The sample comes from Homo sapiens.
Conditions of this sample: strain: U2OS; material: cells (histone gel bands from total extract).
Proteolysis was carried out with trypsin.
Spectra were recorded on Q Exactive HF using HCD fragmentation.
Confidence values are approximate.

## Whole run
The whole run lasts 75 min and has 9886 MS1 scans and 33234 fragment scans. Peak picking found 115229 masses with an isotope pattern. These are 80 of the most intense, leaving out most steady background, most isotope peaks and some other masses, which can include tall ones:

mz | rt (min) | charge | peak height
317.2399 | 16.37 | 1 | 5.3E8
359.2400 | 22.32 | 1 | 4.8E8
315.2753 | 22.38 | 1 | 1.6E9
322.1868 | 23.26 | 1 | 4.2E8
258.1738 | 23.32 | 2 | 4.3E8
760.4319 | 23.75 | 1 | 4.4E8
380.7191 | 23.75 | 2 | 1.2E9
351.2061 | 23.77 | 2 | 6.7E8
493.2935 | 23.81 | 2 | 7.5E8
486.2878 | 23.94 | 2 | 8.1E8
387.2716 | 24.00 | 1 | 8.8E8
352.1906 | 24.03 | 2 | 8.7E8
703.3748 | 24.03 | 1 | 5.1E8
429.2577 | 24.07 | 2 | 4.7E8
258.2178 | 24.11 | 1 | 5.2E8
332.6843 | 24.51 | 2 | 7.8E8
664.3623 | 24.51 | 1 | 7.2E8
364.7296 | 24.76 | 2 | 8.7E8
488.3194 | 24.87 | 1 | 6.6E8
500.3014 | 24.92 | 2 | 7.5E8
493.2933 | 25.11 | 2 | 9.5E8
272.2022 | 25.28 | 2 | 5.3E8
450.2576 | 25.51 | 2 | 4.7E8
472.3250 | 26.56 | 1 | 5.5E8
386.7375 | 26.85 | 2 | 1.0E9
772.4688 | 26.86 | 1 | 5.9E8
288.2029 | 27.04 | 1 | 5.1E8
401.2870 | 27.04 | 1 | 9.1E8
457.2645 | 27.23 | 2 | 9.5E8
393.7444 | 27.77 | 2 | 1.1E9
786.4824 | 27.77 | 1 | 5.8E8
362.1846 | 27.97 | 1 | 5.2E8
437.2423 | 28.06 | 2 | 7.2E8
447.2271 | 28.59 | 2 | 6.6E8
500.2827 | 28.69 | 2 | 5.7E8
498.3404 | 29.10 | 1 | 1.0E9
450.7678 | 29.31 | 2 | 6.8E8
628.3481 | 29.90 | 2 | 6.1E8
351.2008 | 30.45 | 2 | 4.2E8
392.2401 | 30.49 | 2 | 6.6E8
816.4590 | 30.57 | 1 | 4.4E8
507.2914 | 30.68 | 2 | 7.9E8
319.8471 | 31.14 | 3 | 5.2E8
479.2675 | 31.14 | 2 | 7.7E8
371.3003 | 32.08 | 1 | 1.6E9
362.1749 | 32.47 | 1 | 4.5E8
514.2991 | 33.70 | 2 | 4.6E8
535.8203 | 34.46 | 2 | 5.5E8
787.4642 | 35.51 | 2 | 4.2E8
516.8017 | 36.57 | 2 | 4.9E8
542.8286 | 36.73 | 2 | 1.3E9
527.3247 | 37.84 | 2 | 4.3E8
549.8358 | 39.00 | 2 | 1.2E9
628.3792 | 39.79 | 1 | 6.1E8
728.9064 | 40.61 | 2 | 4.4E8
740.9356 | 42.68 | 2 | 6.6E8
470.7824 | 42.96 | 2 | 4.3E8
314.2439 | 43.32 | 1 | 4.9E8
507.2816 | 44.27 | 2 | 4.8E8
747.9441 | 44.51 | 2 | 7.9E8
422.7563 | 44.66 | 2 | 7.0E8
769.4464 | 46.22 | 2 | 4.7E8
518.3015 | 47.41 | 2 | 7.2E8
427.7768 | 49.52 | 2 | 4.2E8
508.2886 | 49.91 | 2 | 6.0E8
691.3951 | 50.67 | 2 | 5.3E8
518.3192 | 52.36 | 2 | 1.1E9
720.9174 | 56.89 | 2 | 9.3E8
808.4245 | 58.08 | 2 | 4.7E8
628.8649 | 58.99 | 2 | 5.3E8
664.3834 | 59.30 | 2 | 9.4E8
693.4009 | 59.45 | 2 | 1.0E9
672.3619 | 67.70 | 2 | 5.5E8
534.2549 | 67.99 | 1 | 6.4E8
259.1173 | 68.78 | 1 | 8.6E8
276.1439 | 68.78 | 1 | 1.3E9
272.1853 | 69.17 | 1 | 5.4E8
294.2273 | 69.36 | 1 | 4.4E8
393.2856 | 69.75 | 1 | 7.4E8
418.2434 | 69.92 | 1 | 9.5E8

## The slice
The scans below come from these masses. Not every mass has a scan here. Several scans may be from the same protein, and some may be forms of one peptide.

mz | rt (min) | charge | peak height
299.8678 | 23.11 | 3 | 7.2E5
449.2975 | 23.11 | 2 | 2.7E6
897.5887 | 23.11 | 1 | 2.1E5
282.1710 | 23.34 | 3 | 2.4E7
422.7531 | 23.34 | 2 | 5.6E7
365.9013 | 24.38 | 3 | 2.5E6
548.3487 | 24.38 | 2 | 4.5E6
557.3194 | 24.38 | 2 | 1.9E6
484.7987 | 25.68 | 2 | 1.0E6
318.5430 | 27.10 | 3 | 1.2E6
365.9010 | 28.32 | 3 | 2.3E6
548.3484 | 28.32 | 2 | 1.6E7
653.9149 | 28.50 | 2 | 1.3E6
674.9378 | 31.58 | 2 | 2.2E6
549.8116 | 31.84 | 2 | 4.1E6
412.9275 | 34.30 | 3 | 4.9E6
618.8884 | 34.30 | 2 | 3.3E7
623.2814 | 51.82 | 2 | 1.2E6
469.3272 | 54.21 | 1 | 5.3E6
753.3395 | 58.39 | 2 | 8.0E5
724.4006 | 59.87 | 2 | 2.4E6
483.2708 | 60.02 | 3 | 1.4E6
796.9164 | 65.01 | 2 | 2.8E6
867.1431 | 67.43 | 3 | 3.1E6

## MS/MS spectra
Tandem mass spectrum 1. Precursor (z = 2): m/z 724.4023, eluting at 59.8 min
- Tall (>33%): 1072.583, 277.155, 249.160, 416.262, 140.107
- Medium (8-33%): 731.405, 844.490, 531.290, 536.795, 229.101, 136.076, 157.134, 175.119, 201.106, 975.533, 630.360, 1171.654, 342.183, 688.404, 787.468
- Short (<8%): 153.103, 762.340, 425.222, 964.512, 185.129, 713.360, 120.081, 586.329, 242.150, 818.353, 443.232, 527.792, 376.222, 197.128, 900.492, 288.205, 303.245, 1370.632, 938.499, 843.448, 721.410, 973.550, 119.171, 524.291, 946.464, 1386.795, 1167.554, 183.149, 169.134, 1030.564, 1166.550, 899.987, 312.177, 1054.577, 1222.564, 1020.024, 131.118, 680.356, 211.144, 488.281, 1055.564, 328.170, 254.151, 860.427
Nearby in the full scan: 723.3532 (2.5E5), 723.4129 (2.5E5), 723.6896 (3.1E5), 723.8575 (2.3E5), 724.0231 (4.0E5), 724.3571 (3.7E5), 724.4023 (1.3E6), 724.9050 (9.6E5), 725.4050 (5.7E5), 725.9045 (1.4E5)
Matched peaks: [(175.119, "y1"), (416.262, "y3"), (531.290, "y4"), (630.360, "y5"), (731.405, "y6"), (844.490, "y7"), (975.533, "y8"), (1072.583, "y9"), (536.795, "y9++"), (1171.654, "y10"), (586.329, "y10++"), (277.155, "b2"), (376.222, "b3"), (1054.577, "y9-H2O"), (1055.564, "y9-NH3"), (527.792, "y9-H2O++"), (249.160, "a2"), (169.134, "int. VP-CO"), (197.128, "int. VP"), (201.106, "int. PM-CO"), (229.101, "int. PM"), (242.150, "int. GK[Propionyl]"), (328.170, "int. VPM"), (342.183, "int. PML"), (443.232, "int. PMLT"), (136.076, "Y immonium")]
Top candidate: YIVPMLTVDGK[Propionyl]R, 0.90
Source protein: Aldo-keto reductase family 1 member A1 (AKR1A1, P14550)

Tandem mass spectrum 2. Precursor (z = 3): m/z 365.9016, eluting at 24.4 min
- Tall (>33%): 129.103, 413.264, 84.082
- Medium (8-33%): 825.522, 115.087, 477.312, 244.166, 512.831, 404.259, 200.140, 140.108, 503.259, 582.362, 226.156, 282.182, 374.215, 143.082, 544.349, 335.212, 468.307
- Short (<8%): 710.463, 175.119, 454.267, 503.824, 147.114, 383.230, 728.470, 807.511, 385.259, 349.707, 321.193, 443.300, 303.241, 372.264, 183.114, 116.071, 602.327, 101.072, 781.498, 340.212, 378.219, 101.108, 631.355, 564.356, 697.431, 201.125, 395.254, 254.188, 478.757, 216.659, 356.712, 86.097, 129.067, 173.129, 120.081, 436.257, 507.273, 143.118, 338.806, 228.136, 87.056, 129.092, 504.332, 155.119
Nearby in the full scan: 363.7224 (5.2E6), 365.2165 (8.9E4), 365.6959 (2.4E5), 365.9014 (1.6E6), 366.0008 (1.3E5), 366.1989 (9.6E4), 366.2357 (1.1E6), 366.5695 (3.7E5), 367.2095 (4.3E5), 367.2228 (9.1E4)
Matched peaks: [(147.114, "y1"), (244.166, "y2"), (372.264, "y3"), (443.300, "y4"), (544.349, "y5"), (728.470, "y6"), (825.522, "y7"), (413.264, "y7++"), (477.312, "y8++"), (512.831, "y9++"), (143.082, "b2"), (129.103, "y1-H2O"), (226.156, "y2-H2O"), (710.463, "y6-H2O"), (807.511, "y7-H2O"), (404.259, "y7-H2O++"), (468.307, "y8-H2O++"), (503.824, "y9-H2O++"), (115.087, "a2"), (200.140, "int. AK"), (254.188, "int. PK[Propionyl]-CO"), (282.182, "int. PK[Propionyl]"), (383.230, "int. PK[Propionyl]T"), (454.267, "int. PK[Propionyl]TA"), (582.362, "int. PK[Propionyl]TAK"), (84.082, "K-NH3 immonium"), (101.108, "K immonium")]
Top candidate: AAKPK[Propionyl]TAKPK, 0.90
Source protein: Histone H1.4 (H1-4, P10412)

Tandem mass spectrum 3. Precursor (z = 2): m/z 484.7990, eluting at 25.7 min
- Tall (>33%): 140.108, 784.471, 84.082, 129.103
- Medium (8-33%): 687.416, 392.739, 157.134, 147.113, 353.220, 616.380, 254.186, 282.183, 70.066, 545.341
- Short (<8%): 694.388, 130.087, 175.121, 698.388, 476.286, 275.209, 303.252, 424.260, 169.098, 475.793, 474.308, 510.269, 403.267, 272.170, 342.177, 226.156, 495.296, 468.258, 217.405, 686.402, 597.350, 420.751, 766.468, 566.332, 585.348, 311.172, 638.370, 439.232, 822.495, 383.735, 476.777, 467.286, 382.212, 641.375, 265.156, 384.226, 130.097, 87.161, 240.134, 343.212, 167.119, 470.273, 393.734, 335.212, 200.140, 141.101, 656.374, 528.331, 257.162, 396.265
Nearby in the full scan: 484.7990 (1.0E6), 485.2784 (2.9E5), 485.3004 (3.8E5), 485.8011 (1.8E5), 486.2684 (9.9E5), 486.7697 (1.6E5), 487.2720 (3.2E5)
Matched peaks: [(147.113, "y1"), (275.209, "y2"), (403.267, "y4"), (474.308, "y5"), (545.341, "y6"), (616.380, "y7"), (687.416, "y8"), (784.471, "y9"), (392.739, "y9++"), (282.183, "b2"), (353.220, "b3"), (424.260, "b4"), (495.296, "b5"), (566.332, "b6"), (694.388, "b8"), (822.495, "b9"), (129.103, "y1-H2O"), (130.087, "y1-NH3"), (384.226, "y9-NH3++"), (265.156, "b2-NH3"), (335.212, "b3-H2O"), (157.134, "a1"), (254.186, "a2"), (396.265, "a4"), (475.793, "prec-H2O++"), (476.286, "prec-NH3++"), (141.101, "int. PA-CO"), (169.098, "int. PA"), (200.140, "int. AK"), (240.134, "int. PAA"), (257.162, "int. GAK"), (311.172, "int. PAAA"), (382.212, "int. PAAAA"), (439.232, "int. PAAAAG"), (70.066, "P immonium"), (84.082, "K-NH3 immonium")]
Top candidate: K[Propionyl]PAAAAGAKK, 0.70; [Propionyl]-KPAAAAGAKK, 0.20
Source protein: Histone H1.4 (H1-4, P10412)

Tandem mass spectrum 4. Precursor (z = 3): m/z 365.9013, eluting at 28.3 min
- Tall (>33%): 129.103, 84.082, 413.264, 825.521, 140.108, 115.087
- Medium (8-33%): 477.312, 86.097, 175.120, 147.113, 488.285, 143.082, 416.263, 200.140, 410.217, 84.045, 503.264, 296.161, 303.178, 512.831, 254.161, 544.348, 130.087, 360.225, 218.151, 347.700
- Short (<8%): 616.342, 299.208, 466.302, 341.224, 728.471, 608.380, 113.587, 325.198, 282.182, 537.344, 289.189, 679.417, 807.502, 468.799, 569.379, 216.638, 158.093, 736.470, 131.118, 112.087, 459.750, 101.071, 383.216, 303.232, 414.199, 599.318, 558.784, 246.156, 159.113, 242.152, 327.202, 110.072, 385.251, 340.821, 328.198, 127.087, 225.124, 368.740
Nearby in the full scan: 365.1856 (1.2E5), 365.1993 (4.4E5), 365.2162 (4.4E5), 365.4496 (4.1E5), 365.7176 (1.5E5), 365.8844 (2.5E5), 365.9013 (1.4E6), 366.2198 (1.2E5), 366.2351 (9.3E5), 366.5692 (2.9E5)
Matched peaks: [(147.113, "y1"), (218.151, "y2"), (289.189, "y3"), (360.225, "y4"), (544.348, "y5"), (728.471, "y6"), (825.521, "y7"), (413.264, "y7++"), (477.312, "y8++"), (512.831, "y9++"), (143.082, "b2"), (736.470, "b6"), (368.740, "b6++"), (129.103, "y1-H2O"), (130.087, "y1-NH3"), (200.140, "y2-H2O"), (468.799, "y8-NH3++"), (127.087, "b3-H2O++"), (115.087, "a2"), (327.202, "int. K[Propionyl]AA"), (466.302, "int. PK[Propionyl]K[Propionyl]"), (537.344, "int. PK[Propionyl]K[Propionyl]A"), (608.380, "int. PK[Propionyl]K[Propionyl]AA"), (679.417, "int. PK[Propionyl]K[Propionyl]AAA"), (84.082, "K-NH3 immonium")]
Top candidate: AAKPK[Propionyl]K[Propionyl]AAAK, 0.90
Source protein: Histone H1.4 (H1-4, P10412)

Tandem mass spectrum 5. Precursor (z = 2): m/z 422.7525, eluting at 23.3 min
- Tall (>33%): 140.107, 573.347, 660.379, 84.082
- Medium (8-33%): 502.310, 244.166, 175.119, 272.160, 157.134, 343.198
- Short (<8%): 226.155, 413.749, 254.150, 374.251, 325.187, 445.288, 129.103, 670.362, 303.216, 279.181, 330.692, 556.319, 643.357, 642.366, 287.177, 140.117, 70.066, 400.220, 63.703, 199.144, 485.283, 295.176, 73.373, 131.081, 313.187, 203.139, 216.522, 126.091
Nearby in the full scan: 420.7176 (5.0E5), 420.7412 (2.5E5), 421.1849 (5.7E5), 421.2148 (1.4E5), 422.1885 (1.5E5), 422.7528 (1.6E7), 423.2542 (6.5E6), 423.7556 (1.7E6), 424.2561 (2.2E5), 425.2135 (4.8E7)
Matched peaks: [(175.119, "y1"), (303.216, "y2"), (374.251, "y3"), (445.288, "y4"), (502.310, "y5"), (573.347, "y6"), (287.177, "y6++"), (660.379, "y7"), (330.692, "y7++"), (272.160, "b2"), (343.198, "b3"), (400.220, "b4"), (485.283, "y5-NH3"), (556.319, "y6-NH3"), (642.366, "y7-H2O"), (643.357, "y7-NH3"), (254.150, "b2-H2O"), (325.187, "b3-H2O"), (157.134, "a1"), (244.166, "a2"), (413.749, "prec-H2O++"), (84.082, "K-NH3 immonium")]
Top candidate: K[Propionyl]SAGAAKR, 0.70; [Propionyl]-KSAGAAKR, 0.20
Source protein: Histone H1.4 (H1-4, P10412)

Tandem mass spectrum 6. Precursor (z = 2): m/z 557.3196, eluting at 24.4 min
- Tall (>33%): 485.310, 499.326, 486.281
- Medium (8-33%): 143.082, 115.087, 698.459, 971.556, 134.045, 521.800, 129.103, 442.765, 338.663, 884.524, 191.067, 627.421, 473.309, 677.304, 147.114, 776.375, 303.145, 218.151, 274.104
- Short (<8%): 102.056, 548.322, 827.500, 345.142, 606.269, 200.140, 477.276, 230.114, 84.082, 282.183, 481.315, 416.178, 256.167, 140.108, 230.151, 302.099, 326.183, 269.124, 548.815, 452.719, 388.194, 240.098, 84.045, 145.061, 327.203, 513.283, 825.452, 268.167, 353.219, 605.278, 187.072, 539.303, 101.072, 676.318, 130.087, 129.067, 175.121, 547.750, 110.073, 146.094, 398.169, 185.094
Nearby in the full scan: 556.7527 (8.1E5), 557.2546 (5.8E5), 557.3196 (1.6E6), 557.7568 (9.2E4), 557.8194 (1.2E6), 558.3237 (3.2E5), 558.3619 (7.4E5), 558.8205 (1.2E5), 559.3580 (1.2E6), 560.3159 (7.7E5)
Matched peaks: [(147.114, "y1"), (218.151, "y2"), (499.326, "y4"), (627.421, "y5"), (698.459, "y6"), (827.500, "y7"), (884.524, "y8"), (442.765, "y8++"), (971.556, "y9"), (486.281, "y9++"), (521.800, "y10++"), (143.082, "b2"), (230.114, "b3"), (416.178, "b5"), (129.103, "y1-H2O"), (130.087, "y1-NH3"), (200.140, "y2-H2O"), (481.315, "y4-H2O"), (477.276, "y9-H2O++"), (513.283, "y10-NH3++"), (269.124, "b4-H2O"), (398.169, "b5-H2O"), (115.087, "a2"), (145.061, "int. SG"), (187.072, "int. GE"), (256.167, "int. K[Propionyl]A"), (274.104, "int. SGE"), (282.183, "int. PK[Propionyl]"), (345.142, "int. ASGE"), (353.219, "int. PK[Propionyl]A"), (84.045, "E-H2O immonium"), (84.082, "K-NH3 immonium"), (102.056, "E immonium")]
Top candidate: AASGEAKPK[Propionyl]AK, 0.85; none of these, 0.15
Source protein: Histone H1.4 (H1-4, P10412) (or a close relative)

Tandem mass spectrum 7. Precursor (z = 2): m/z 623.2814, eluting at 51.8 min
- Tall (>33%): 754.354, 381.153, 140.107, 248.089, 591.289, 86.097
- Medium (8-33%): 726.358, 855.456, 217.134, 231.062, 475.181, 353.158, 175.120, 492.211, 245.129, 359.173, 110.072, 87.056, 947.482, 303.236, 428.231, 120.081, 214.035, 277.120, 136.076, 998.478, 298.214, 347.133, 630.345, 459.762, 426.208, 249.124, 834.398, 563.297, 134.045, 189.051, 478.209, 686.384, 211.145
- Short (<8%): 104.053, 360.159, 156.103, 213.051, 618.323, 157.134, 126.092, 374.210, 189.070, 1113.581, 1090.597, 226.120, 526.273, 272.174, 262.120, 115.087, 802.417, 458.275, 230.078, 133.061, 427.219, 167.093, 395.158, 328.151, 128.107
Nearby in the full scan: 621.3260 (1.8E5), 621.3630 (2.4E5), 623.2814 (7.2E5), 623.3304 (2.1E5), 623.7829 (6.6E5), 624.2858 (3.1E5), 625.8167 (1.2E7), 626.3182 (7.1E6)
Matched peaks: [(134.045, "y1"), (248.089, "y2"), (395.158, "y3"), (492.211, "y4"), (381.153, "b4"), (478.209, "b5"), (591.289, "b6"), (754.354, "b7"), (426.208, "b8++"), (998.478, "b9"), (230.078, "y2-H2O"), (231.062, "y2-NH3"), (475.181, "y4-NH3"), (353.158, "a4"), (563.297, "a6"), (726.358, "a7"), (211.145, "int. PL"), (217.134, "int. PF-CO"), (245.129, "int. PF"), (262.120, "int. FN"), (359.173, "int. PFN"), (374.210, "int. PLY"), (86.097, "L/I immonium"), (87.056, "N immonium"), (110.072, "H immonium"), (120.081, "F immonium"), (136.076, "Y immonium")]
Top candidate: DAGHPLYPFND, 0.99
Source protein: Aldo-keto reductase family 1 member A1 (AKR1A1, P14550)

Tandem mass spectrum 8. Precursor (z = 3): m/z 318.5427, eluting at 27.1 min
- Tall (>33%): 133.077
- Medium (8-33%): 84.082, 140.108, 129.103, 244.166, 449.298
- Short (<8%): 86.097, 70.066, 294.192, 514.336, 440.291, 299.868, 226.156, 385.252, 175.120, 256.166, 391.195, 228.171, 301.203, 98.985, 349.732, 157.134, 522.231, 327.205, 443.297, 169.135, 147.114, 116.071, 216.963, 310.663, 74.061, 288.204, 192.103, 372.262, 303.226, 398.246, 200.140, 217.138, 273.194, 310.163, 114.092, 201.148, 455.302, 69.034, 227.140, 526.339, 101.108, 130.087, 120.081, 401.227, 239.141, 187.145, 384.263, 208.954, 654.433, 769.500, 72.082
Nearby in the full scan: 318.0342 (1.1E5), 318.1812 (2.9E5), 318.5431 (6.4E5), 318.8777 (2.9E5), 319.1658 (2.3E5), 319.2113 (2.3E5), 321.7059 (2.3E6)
Matched peaks: [(147.114, "y1"), (74.061, "y1++"), (244.166, "y2"), (372.262, "y3"), (443.297, "y4"), (514.336, "y5"), (349.732, "y6++"), (769.500, "y7"), (385.252, "y7++"), (256.166, "b2"), (440.291, "b3"), (129.103, "y1-H2O"), (130.087, "y1-NH3"), (226.156, "y2-H2O"), (227.140, "y2-NH3"), (239.141, "b2-NH3"), (157.134, "a1"), (228.171, "a2"), (70.066, "P immonium"), (84.082, "K-NH3 immonium"), (101.108, "K immonium")]
Top candidate: K[Propionyl]AK[Propionyl]AAKPK, 0.75; [Propionyl]-KAK[Propionyl]AAKPK, 0.15
Source protein: Histone H1.4 (H1-4, P10412)

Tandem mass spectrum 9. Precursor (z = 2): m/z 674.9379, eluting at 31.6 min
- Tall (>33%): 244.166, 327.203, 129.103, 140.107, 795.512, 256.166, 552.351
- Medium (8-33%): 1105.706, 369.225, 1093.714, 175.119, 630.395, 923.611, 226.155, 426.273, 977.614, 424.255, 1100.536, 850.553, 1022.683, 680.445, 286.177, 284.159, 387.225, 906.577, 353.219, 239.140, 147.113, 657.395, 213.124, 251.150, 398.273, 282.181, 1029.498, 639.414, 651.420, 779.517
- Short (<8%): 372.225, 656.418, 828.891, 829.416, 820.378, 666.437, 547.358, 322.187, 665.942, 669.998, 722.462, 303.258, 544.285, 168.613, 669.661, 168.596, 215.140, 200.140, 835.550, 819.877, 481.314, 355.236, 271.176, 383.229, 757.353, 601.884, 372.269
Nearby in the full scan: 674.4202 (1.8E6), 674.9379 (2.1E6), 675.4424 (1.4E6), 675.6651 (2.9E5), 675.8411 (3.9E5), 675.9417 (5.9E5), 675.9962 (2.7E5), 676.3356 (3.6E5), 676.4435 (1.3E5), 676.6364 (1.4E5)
Matched peaks: [(147.113, "y1"), (244.166, "y2"), (795.512, "y7"), (923.611, "y8"), (1022.683, "y9"), (1093.714, "y10"), (547.358, "y10++"), (639.414, "y11++"), (256.166, "b2"), (327.203, "b3"), (426.273, "b4"), (651.420, "b6"), (835.550, "b7"), (906.577, "b8"), (977.614, "b9"), (1105.706, "b10"), (601.884, "b11++"), (129.103, "y1-H2O"), (226.155, "y2-H2O"), (355.236, "y3-NH3"), (239.140, "b2-NH3"), (665.942, "prec-H2O++"), (200.140, "int. AK"), (271.176, "int. AAK"), (282.181, "int. PK[Propionyl]"), (353.219, "int. PK[Propionyl]A"), (424.255, "int. PK[Propionyl]AA"), (481.314, "int. KPK[Propionyl]A"), (552.351, "int. PK[Propionyl]AAK")]
Top candidate: AK[Propionyl]AVKPK[Propionyl]AAKPK, 0.60; AK[Propionyl]AVKPKAAK[Propionyl]PK, 0.30
Source protein: Histone H1.4 (H1-4, P10412) (or a close relative)

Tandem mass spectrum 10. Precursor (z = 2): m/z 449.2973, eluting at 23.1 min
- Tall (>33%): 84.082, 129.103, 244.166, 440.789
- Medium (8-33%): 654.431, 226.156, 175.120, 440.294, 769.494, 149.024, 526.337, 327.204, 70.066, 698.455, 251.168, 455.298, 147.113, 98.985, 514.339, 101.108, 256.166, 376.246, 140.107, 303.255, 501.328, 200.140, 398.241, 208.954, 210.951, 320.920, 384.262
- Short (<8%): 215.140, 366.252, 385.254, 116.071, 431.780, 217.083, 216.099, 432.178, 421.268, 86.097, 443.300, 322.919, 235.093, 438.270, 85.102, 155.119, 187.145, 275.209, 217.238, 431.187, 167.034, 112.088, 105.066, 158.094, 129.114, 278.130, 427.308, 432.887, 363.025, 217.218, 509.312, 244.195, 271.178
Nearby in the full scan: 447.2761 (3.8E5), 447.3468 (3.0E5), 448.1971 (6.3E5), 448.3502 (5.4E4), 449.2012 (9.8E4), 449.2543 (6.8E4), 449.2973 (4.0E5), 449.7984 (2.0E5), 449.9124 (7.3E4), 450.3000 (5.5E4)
Matched peaks: [(147.113, "y1"), (244.166, "y2"), (443.300, "y4"), (514.339, "y5"), (698.455, "y6"), (769.494, "y7"), (385.254, "y7++"), (200.140, "b2"), (384.262, "b3"), (455.298, "b4"), (526.337, "b5"), (654.431, "b6"), (376.246, "b7++"), (129.103, "y1-H2O"), (226.156, "y2-H2O"), (366.252, "b3-H2O"), (438.270, "b4-NH3"), (509.312, "b5-NH3"), (101.108, "a1"), (440.294, "prec-H2O++"), (440.789, "prec-NH3++"), (271.178, "int. AAK"), (327.204, "int. AK[Propionyl]A"), (398.241, "int. AK[Propionyl]AA"), (70.066, "P immonium"), (84.082, "K-NH3 immonium")]
Top candidate: KAK[Propionyl]AAKPK, 0.90
Source protein: Histone H1.4 (H1-4, P10412)

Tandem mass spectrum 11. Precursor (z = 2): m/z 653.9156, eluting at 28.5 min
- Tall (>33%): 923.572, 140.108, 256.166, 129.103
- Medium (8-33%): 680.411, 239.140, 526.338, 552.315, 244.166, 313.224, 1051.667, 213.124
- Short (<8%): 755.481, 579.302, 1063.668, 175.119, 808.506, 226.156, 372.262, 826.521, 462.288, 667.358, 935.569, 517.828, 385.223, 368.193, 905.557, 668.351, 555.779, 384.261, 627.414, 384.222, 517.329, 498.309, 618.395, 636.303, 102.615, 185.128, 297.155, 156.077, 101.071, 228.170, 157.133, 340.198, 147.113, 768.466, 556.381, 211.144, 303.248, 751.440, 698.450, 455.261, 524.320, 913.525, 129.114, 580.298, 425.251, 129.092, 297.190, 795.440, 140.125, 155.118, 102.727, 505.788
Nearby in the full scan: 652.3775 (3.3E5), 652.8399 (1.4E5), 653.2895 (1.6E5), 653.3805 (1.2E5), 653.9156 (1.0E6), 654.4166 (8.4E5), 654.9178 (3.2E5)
Matched peaks: [(147.113, "y1"), (244.166, "y2"), (372.262, "y3"), (556.381, "y4"), (627.414, "y5"), (698.450, "y6"), (755.481, "y7"), (826.521, "y8"), (923.572, "y9"), (462.288, "y9++"), (1051.667, "y10"), (526.338, "y10++"), (618.395, "y11++"), (256.166, "b2"), (384.261, "b3"), (680.411, "b7"), (751.440, "b8"), (935.569, "b9"), (1063.668, "b10"), (129.103, "y1-H2O"), (226.156, "y2-H2O"), (517.828, "y10-NH3++"), (239.140, "b2-NH3"), (228.170, "a2"), (297.155, "int. PAGA"), (297.190, "int. KPA"), (313.224, "int. K[Propionyl]K"), (368.193, "int. PAGAA"), (552.315, "int. PAGAAK[Propionyl]")]
Top candidate: AK[Propionyl]KPAGAAK[Propionyl]KPK, 0.90
Source protein: Histone H1.4 (H1-4, P10412)

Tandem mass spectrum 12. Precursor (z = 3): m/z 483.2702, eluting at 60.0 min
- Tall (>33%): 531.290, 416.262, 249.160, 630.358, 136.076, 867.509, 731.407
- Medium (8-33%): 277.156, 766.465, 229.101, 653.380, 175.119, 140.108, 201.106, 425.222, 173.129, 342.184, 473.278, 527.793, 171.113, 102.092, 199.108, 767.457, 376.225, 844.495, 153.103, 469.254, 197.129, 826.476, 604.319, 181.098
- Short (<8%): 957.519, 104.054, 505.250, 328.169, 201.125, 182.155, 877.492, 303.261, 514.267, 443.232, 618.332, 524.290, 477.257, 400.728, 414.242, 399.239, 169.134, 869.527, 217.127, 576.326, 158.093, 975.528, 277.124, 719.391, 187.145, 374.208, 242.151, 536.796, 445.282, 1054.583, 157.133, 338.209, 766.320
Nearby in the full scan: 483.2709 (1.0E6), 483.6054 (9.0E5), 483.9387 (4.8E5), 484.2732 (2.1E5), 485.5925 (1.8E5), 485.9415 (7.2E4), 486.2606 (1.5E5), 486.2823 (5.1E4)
The same neutral mass as scan 1, at another charge and at about the same time. The peaks in common include scan 1's y1, y3, y4, y5, y6, y7, y8 and y9++.
Matched peaks: [(175.119, "y1"), (416.262, "y3"), (531.290, "y4"), (630.358, "y5"), (731.407, "y6"), (844.495, "y7"), (975.528, "y8"), (536.796, "y9++"), (277.156, "b2"), (376.225, "b3"), (473.278, "b4"), (604.319, "b5"), (158.093, "y1-NH3"), (399.239, "y3-NH3"), (514.267, "y4-NH3"), (826.476, "y7-H2O"), (957.519, "y8-H2O"), (1054.583, "y9-H2O"), (527.793, "y9-H2O++"), (249.160, "a2"), (445.282, "a4"), (576.326, "a5"), (169.134, "int. VP-CO"), (173.129, "int. TV-CO"), (197.129, "int. VP"), (201.106, "int. PM-CO"), (201.125, "int. TV"), (229.101, "int. PM"), (242.151, "int. GK[Propionyl]"), (328.169, "int. VPM"), (342.184, "int. PML"), (443.232, "int. PMLT"), (104.054, "M immonium"), (136.076, "Y immonium")]
Top candidate: YIVPMLTVDGK[Propionyl]R, 0.90
Source protein: Aldo-keto reductase family 1 member A1 (AKR1A1, P14550)

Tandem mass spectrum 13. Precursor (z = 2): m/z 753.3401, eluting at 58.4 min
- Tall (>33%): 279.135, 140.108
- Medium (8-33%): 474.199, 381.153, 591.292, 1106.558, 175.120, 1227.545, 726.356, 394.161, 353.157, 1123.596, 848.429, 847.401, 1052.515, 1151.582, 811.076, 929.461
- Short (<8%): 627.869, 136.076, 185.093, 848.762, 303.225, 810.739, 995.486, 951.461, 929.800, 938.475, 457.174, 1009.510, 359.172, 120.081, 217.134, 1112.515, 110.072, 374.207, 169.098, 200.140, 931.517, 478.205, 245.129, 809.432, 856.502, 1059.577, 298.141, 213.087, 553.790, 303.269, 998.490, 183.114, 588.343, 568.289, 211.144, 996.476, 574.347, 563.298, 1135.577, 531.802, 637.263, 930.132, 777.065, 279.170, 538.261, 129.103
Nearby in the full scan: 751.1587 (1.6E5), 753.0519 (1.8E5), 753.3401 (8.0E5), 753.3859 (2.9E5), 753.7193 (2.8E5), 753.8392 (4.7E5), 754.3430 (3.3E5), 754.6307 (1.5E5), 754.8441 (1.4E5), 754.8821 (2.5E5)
Compared with scan 7, the neutral mass is about 260.12 Da heavier. Recurring here: scan 7's b4, b5 and b6. Moved by the same mass: scan 7's y1 to 394.161 (y3 here).
Matched peaks: [(279.135, "y2"), (394.161, "y3"), (381.153, "b4"), (478.205, "b5"), (591.292, "b6"), (1112.515, "b10"), (1227.545, "b11"), (637.263, "y5-H2O"), (353.157, "a4"), (563.298, "a6"), (359.172, "int. PFN"), (374.207, "int. PLY"), (474.199, "int. PFND"), (110.072, "H immonium"), (120.081, "F immonium"), (136.076, "Y immonium")]
Top candidate: DAGHPLYPFNDPY, 0.99
Source protein: Aldo-keto reductase family 1 member A1 (AKR1A1, P14550)

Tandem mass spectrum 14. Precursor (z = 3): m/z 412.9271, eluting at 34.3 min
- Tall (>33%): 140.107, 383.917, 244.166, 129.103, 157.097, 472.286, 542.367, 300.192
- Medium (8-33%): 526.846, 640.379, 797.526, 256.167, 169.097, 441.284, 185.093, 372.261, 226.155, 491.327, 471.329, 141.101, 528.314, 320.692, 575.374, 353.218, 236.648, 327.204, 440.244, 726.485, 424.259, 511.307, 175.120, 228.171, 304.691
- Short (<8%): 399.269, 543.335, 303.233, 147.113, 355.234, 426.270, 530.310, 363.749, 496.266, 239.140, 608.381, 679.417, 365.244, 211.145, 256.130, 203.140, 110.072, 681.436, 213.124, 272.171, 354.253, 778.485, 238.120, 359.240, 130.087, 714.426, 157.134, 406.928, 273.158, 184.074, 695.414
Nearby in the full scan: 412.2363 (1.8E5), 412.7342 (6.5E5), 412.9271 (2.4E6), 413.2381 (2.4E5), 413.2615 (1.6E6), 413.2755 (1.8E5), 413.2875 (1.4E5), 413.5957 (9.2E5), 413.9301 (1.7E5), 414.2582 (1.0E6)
Matched peaks: [(147.113, "y1"), (244.166, "y2"), (372.261, "y3"), (471.329, "y4"), (542.367, "y5"), (726.485, "y6"), (363.749, "y6++"), (797.526, "y7"), (399.269, "y7++"), (491.327, "y8++"), (526.846, "y9++"), (575.374, "y10++"), (383.917, "y10+++"), (185.093, "b2"), (256.130, "b3"), (695.414, "b6"), (129.103, "y1-H2O"), (130.087, "y1-NH3"), (226.155, "y2-H2O"), (354.253, "y3-H2O"), (355.234, "y3-NH3"), (238.120, "b3-H2O"), (424.259, "b8-H2O++"), (157.097, "a2"), (406.928, "prec-H2O+++"), (327.204, "int. AK[Propionyl]A"), (353.218, "int. PAK[Propionyl]"), (426.270, "int. AK[Propionyl]AV"), (608.381, "int. PAK[Propionyl]AK[Propionyl]"), (679.417, "int. PAK[Propionyl]AK[Propionyl]A")]
Top candidate: SPAK[Propionyl]AK[Propionyl]AVKPK, 0.90
Source protein: Histone H1.4 (H1-4, P10412) (or a close relative)

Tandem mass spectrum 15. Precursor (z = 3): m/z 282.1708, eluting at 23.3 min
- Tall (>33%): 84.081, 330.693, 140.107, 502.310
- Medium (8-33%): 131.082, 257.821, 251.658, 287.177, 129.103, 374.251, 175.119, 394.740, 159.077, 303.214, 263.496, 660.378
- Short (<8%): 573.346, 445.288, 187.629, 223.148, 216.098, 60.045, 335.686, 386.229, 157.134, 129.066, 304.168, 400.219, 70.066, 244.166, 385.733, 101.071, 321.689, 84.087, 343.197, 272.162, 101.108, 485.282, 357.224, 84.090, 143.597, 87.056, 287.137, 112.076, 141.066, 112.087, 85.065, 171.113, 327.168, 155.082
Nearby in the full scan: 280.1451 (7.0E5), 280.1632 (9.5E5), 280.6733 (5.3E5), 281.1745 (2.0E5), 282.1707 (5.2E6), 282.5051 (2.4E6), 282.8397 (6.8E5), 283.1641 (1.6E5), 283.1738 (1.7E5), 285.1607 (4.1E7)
Matched peaks: [(175.119, "y1"), (303.214, "y2"), (374.251, "y3"), (187.629, "y3++"), (445.288, "y4"), (223.148, "y4++"), (502.310, "y5"), (251.658, "y5++"), (573.346, "y6"), (287.177, "y6++"), (660.378, "y7"), (330.693, "y7++"), (272.162, "b2"), (343.197, "b3"), (400.219, "b4"), (143.597, "y2-NH3++"), (357.224, "y3-NH3"), (485.282, "y5-NH3"), (321.689, "y7-H2O++"), (157.134, "a1"), (244.166, "a2"), (101.071, "int. AG-CO"), (129.066, "int. AG"), (131.082, "int. SA-CO"), (141.066, "int. SA-H2O"), (159.077, "int. SA"), (216.098, "int. SAG"), (287.137, "int. SAGA"), (60.045, "S immonium"), (84.081, "K-NH3 immonium"), (101.108, "K immonium"), (112.087, "R-NH3 immonium")]
Top candidate: K[Propionyl]SAGAAKR, 0.80; [Propionyl]-KSAGAAKR, 0.05
Source protein: Histone H1.4 (H1-4, P10412)

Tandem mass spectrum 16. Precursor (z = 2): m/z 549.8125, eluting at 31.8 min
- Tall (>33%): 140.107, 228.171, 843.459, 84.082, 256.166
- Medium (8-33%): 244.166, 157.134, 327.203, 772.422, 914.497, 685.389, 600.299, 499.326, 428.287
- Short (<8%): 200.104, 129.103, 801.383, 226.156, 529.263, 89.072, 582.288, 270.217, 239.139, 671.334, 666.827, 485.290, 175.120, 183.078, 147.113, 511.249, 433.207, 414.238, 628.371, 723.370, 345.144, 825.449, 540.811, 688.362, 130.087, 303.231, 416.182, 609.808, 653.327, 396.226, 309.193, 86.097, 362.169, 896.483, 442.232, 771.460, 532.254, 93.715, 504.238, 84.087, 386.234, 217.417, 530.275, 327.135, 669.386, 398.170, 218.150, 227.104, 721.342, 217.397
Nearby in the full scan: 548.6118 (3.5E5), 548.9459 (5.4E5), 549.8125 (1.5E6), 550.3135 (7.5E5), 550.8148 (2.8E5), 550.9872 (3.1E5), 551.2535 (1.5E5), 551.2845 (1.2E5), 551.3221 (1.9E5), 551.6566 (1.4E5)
Matched peaks: [(147.113, "y1"), (244.166, "y2"), (428.287, "y3"), (499.326, "y4"), (628.371, "y5"), (685.389, "y6"), (772.422, "y7"), (843.459, "y8"), (914.497, "y9"), (256.166, "b2"), (327.203, "b3"), (414.238, "b4"), (600.299, "b6"), (671.334, "b7"), (129.103, "y1-H2O"), (130.087, "y1-NH3"), (226.156, "y2-H2O"), (825.449, "y8-H2O"), (896.483, "y9-H2O"), (239.139, "b2-NH3"), (309.193, "b3-H2O"), (396.226, "b4-H2O"), (582.288, "b6-H2O"), (653.327, "b7-H2O"), (157.134, "a1"), (228.171, "a2"), (540.811, "prec-H2O++"), (345.144, "int. ASGE"), (442.232, "int. GEAK[Propionyl]"), (84.082, "K-NH3 immonium")]
Top candidate: K[Propionyl]AASGEAK[Propionyl]PK, 0.85; [Propionyl]-KAASGEAK[Propionyl]PK, 0.05
Source protein: Histone H1.4 (H1-4, P10412) (or a close relative)

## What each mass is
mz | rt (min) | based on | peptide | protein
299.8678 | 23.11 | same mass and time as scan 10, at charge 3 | KAK[Propionyl]AAKPK | H1-4
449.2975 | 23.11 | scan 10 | KAK[Propionyl]AAKPK | H1-4
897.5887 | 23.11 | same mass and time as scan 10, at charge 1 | KAK[Propionyl]AAKPK | H1-4
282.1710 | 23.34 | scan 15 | K[Propionyl]SAGAAKR (site uncertain) | H1-4
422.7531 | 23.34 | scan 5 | K[Propionyl]SAGAAKR (site uncertain) | H1-4
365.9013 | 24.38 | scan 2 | AAKPK[Propionyl]TAKPK | H1-4
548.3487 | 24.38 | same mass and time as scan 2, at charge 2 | AAKPK[Propionyl]TAKPK | H1-4
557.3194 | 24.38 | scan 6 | AASGEAKPK[Propionyl]AK | H1-4 (or a close relative)
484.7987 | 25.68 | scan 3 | K[Propionyl]PAAAAGAKK (site uncertain) | H1-4
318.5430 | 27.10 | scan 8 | K[Propionyl]AK[Propionyl]AAKPK (site uncertain) | H1-4
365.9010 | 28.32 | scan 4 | AAKPK[Propionyl]K[Propionyl]AAAK | H1-4
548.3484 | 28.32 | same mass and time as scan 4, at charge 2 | AAKPK[Propionyl]K[Propionyl]AAAK | H1-4
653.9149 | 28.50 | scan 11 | AK[Propionyl]KPAGAAK[Propionyl]KPK | H1-4
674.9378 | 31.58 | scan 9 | AK[Propionyl]AVKPK[Propionyl]AAKPK (site uncertain) | H1-4 (or a close relative)
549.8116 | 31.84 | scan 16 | K[Propionyl]AASGEAK[Propionyl]PK (site uncertain) | H1-4 (or a close relative)
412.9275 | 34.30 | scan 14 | SPAK[Propionyl]AK[Propionyl]AVKPK | H1-4 (or a close relative)
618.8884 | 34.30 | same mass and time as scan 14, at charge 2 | SPAK[Propionyl]AK[Propionyl]AVKPK | H1-4 (or a close relative)
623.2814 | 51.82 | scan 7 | DAGHPLYPFND | AKR1A1
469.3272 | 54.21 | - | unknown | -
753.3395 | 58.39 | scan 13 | DAGHPLYPFNDPY | AKR1A1
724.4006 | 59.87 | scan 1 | YIVPMLTVDGK[Propionyl]R | AKR1A1
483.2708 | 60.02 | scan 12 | YIVPMLTVDGK[Propionyl]R | AKR1A1
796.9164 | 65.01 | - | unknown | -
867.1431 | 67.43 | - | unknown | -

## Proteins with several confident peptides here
- Scans 1, 7, 12 and 13: 3 peptides of Aldo-keto reductase family 1 member A1 (AKR1A1, P14550). These scans cover residues 298-309 and 313-325 of its 325 residues.
- Scans 2, 3, 4, 5, 6, 8, 9, 10, 11, 14, 15 and 16: 10 peptides of Histone H1.4 (H1-4, P10412). These scans cover residues 26-33, 110-121, 128-139, 160-169, 175-182 and 187-217 of its 219 residues. 4 of the peptides could also come from a close relative.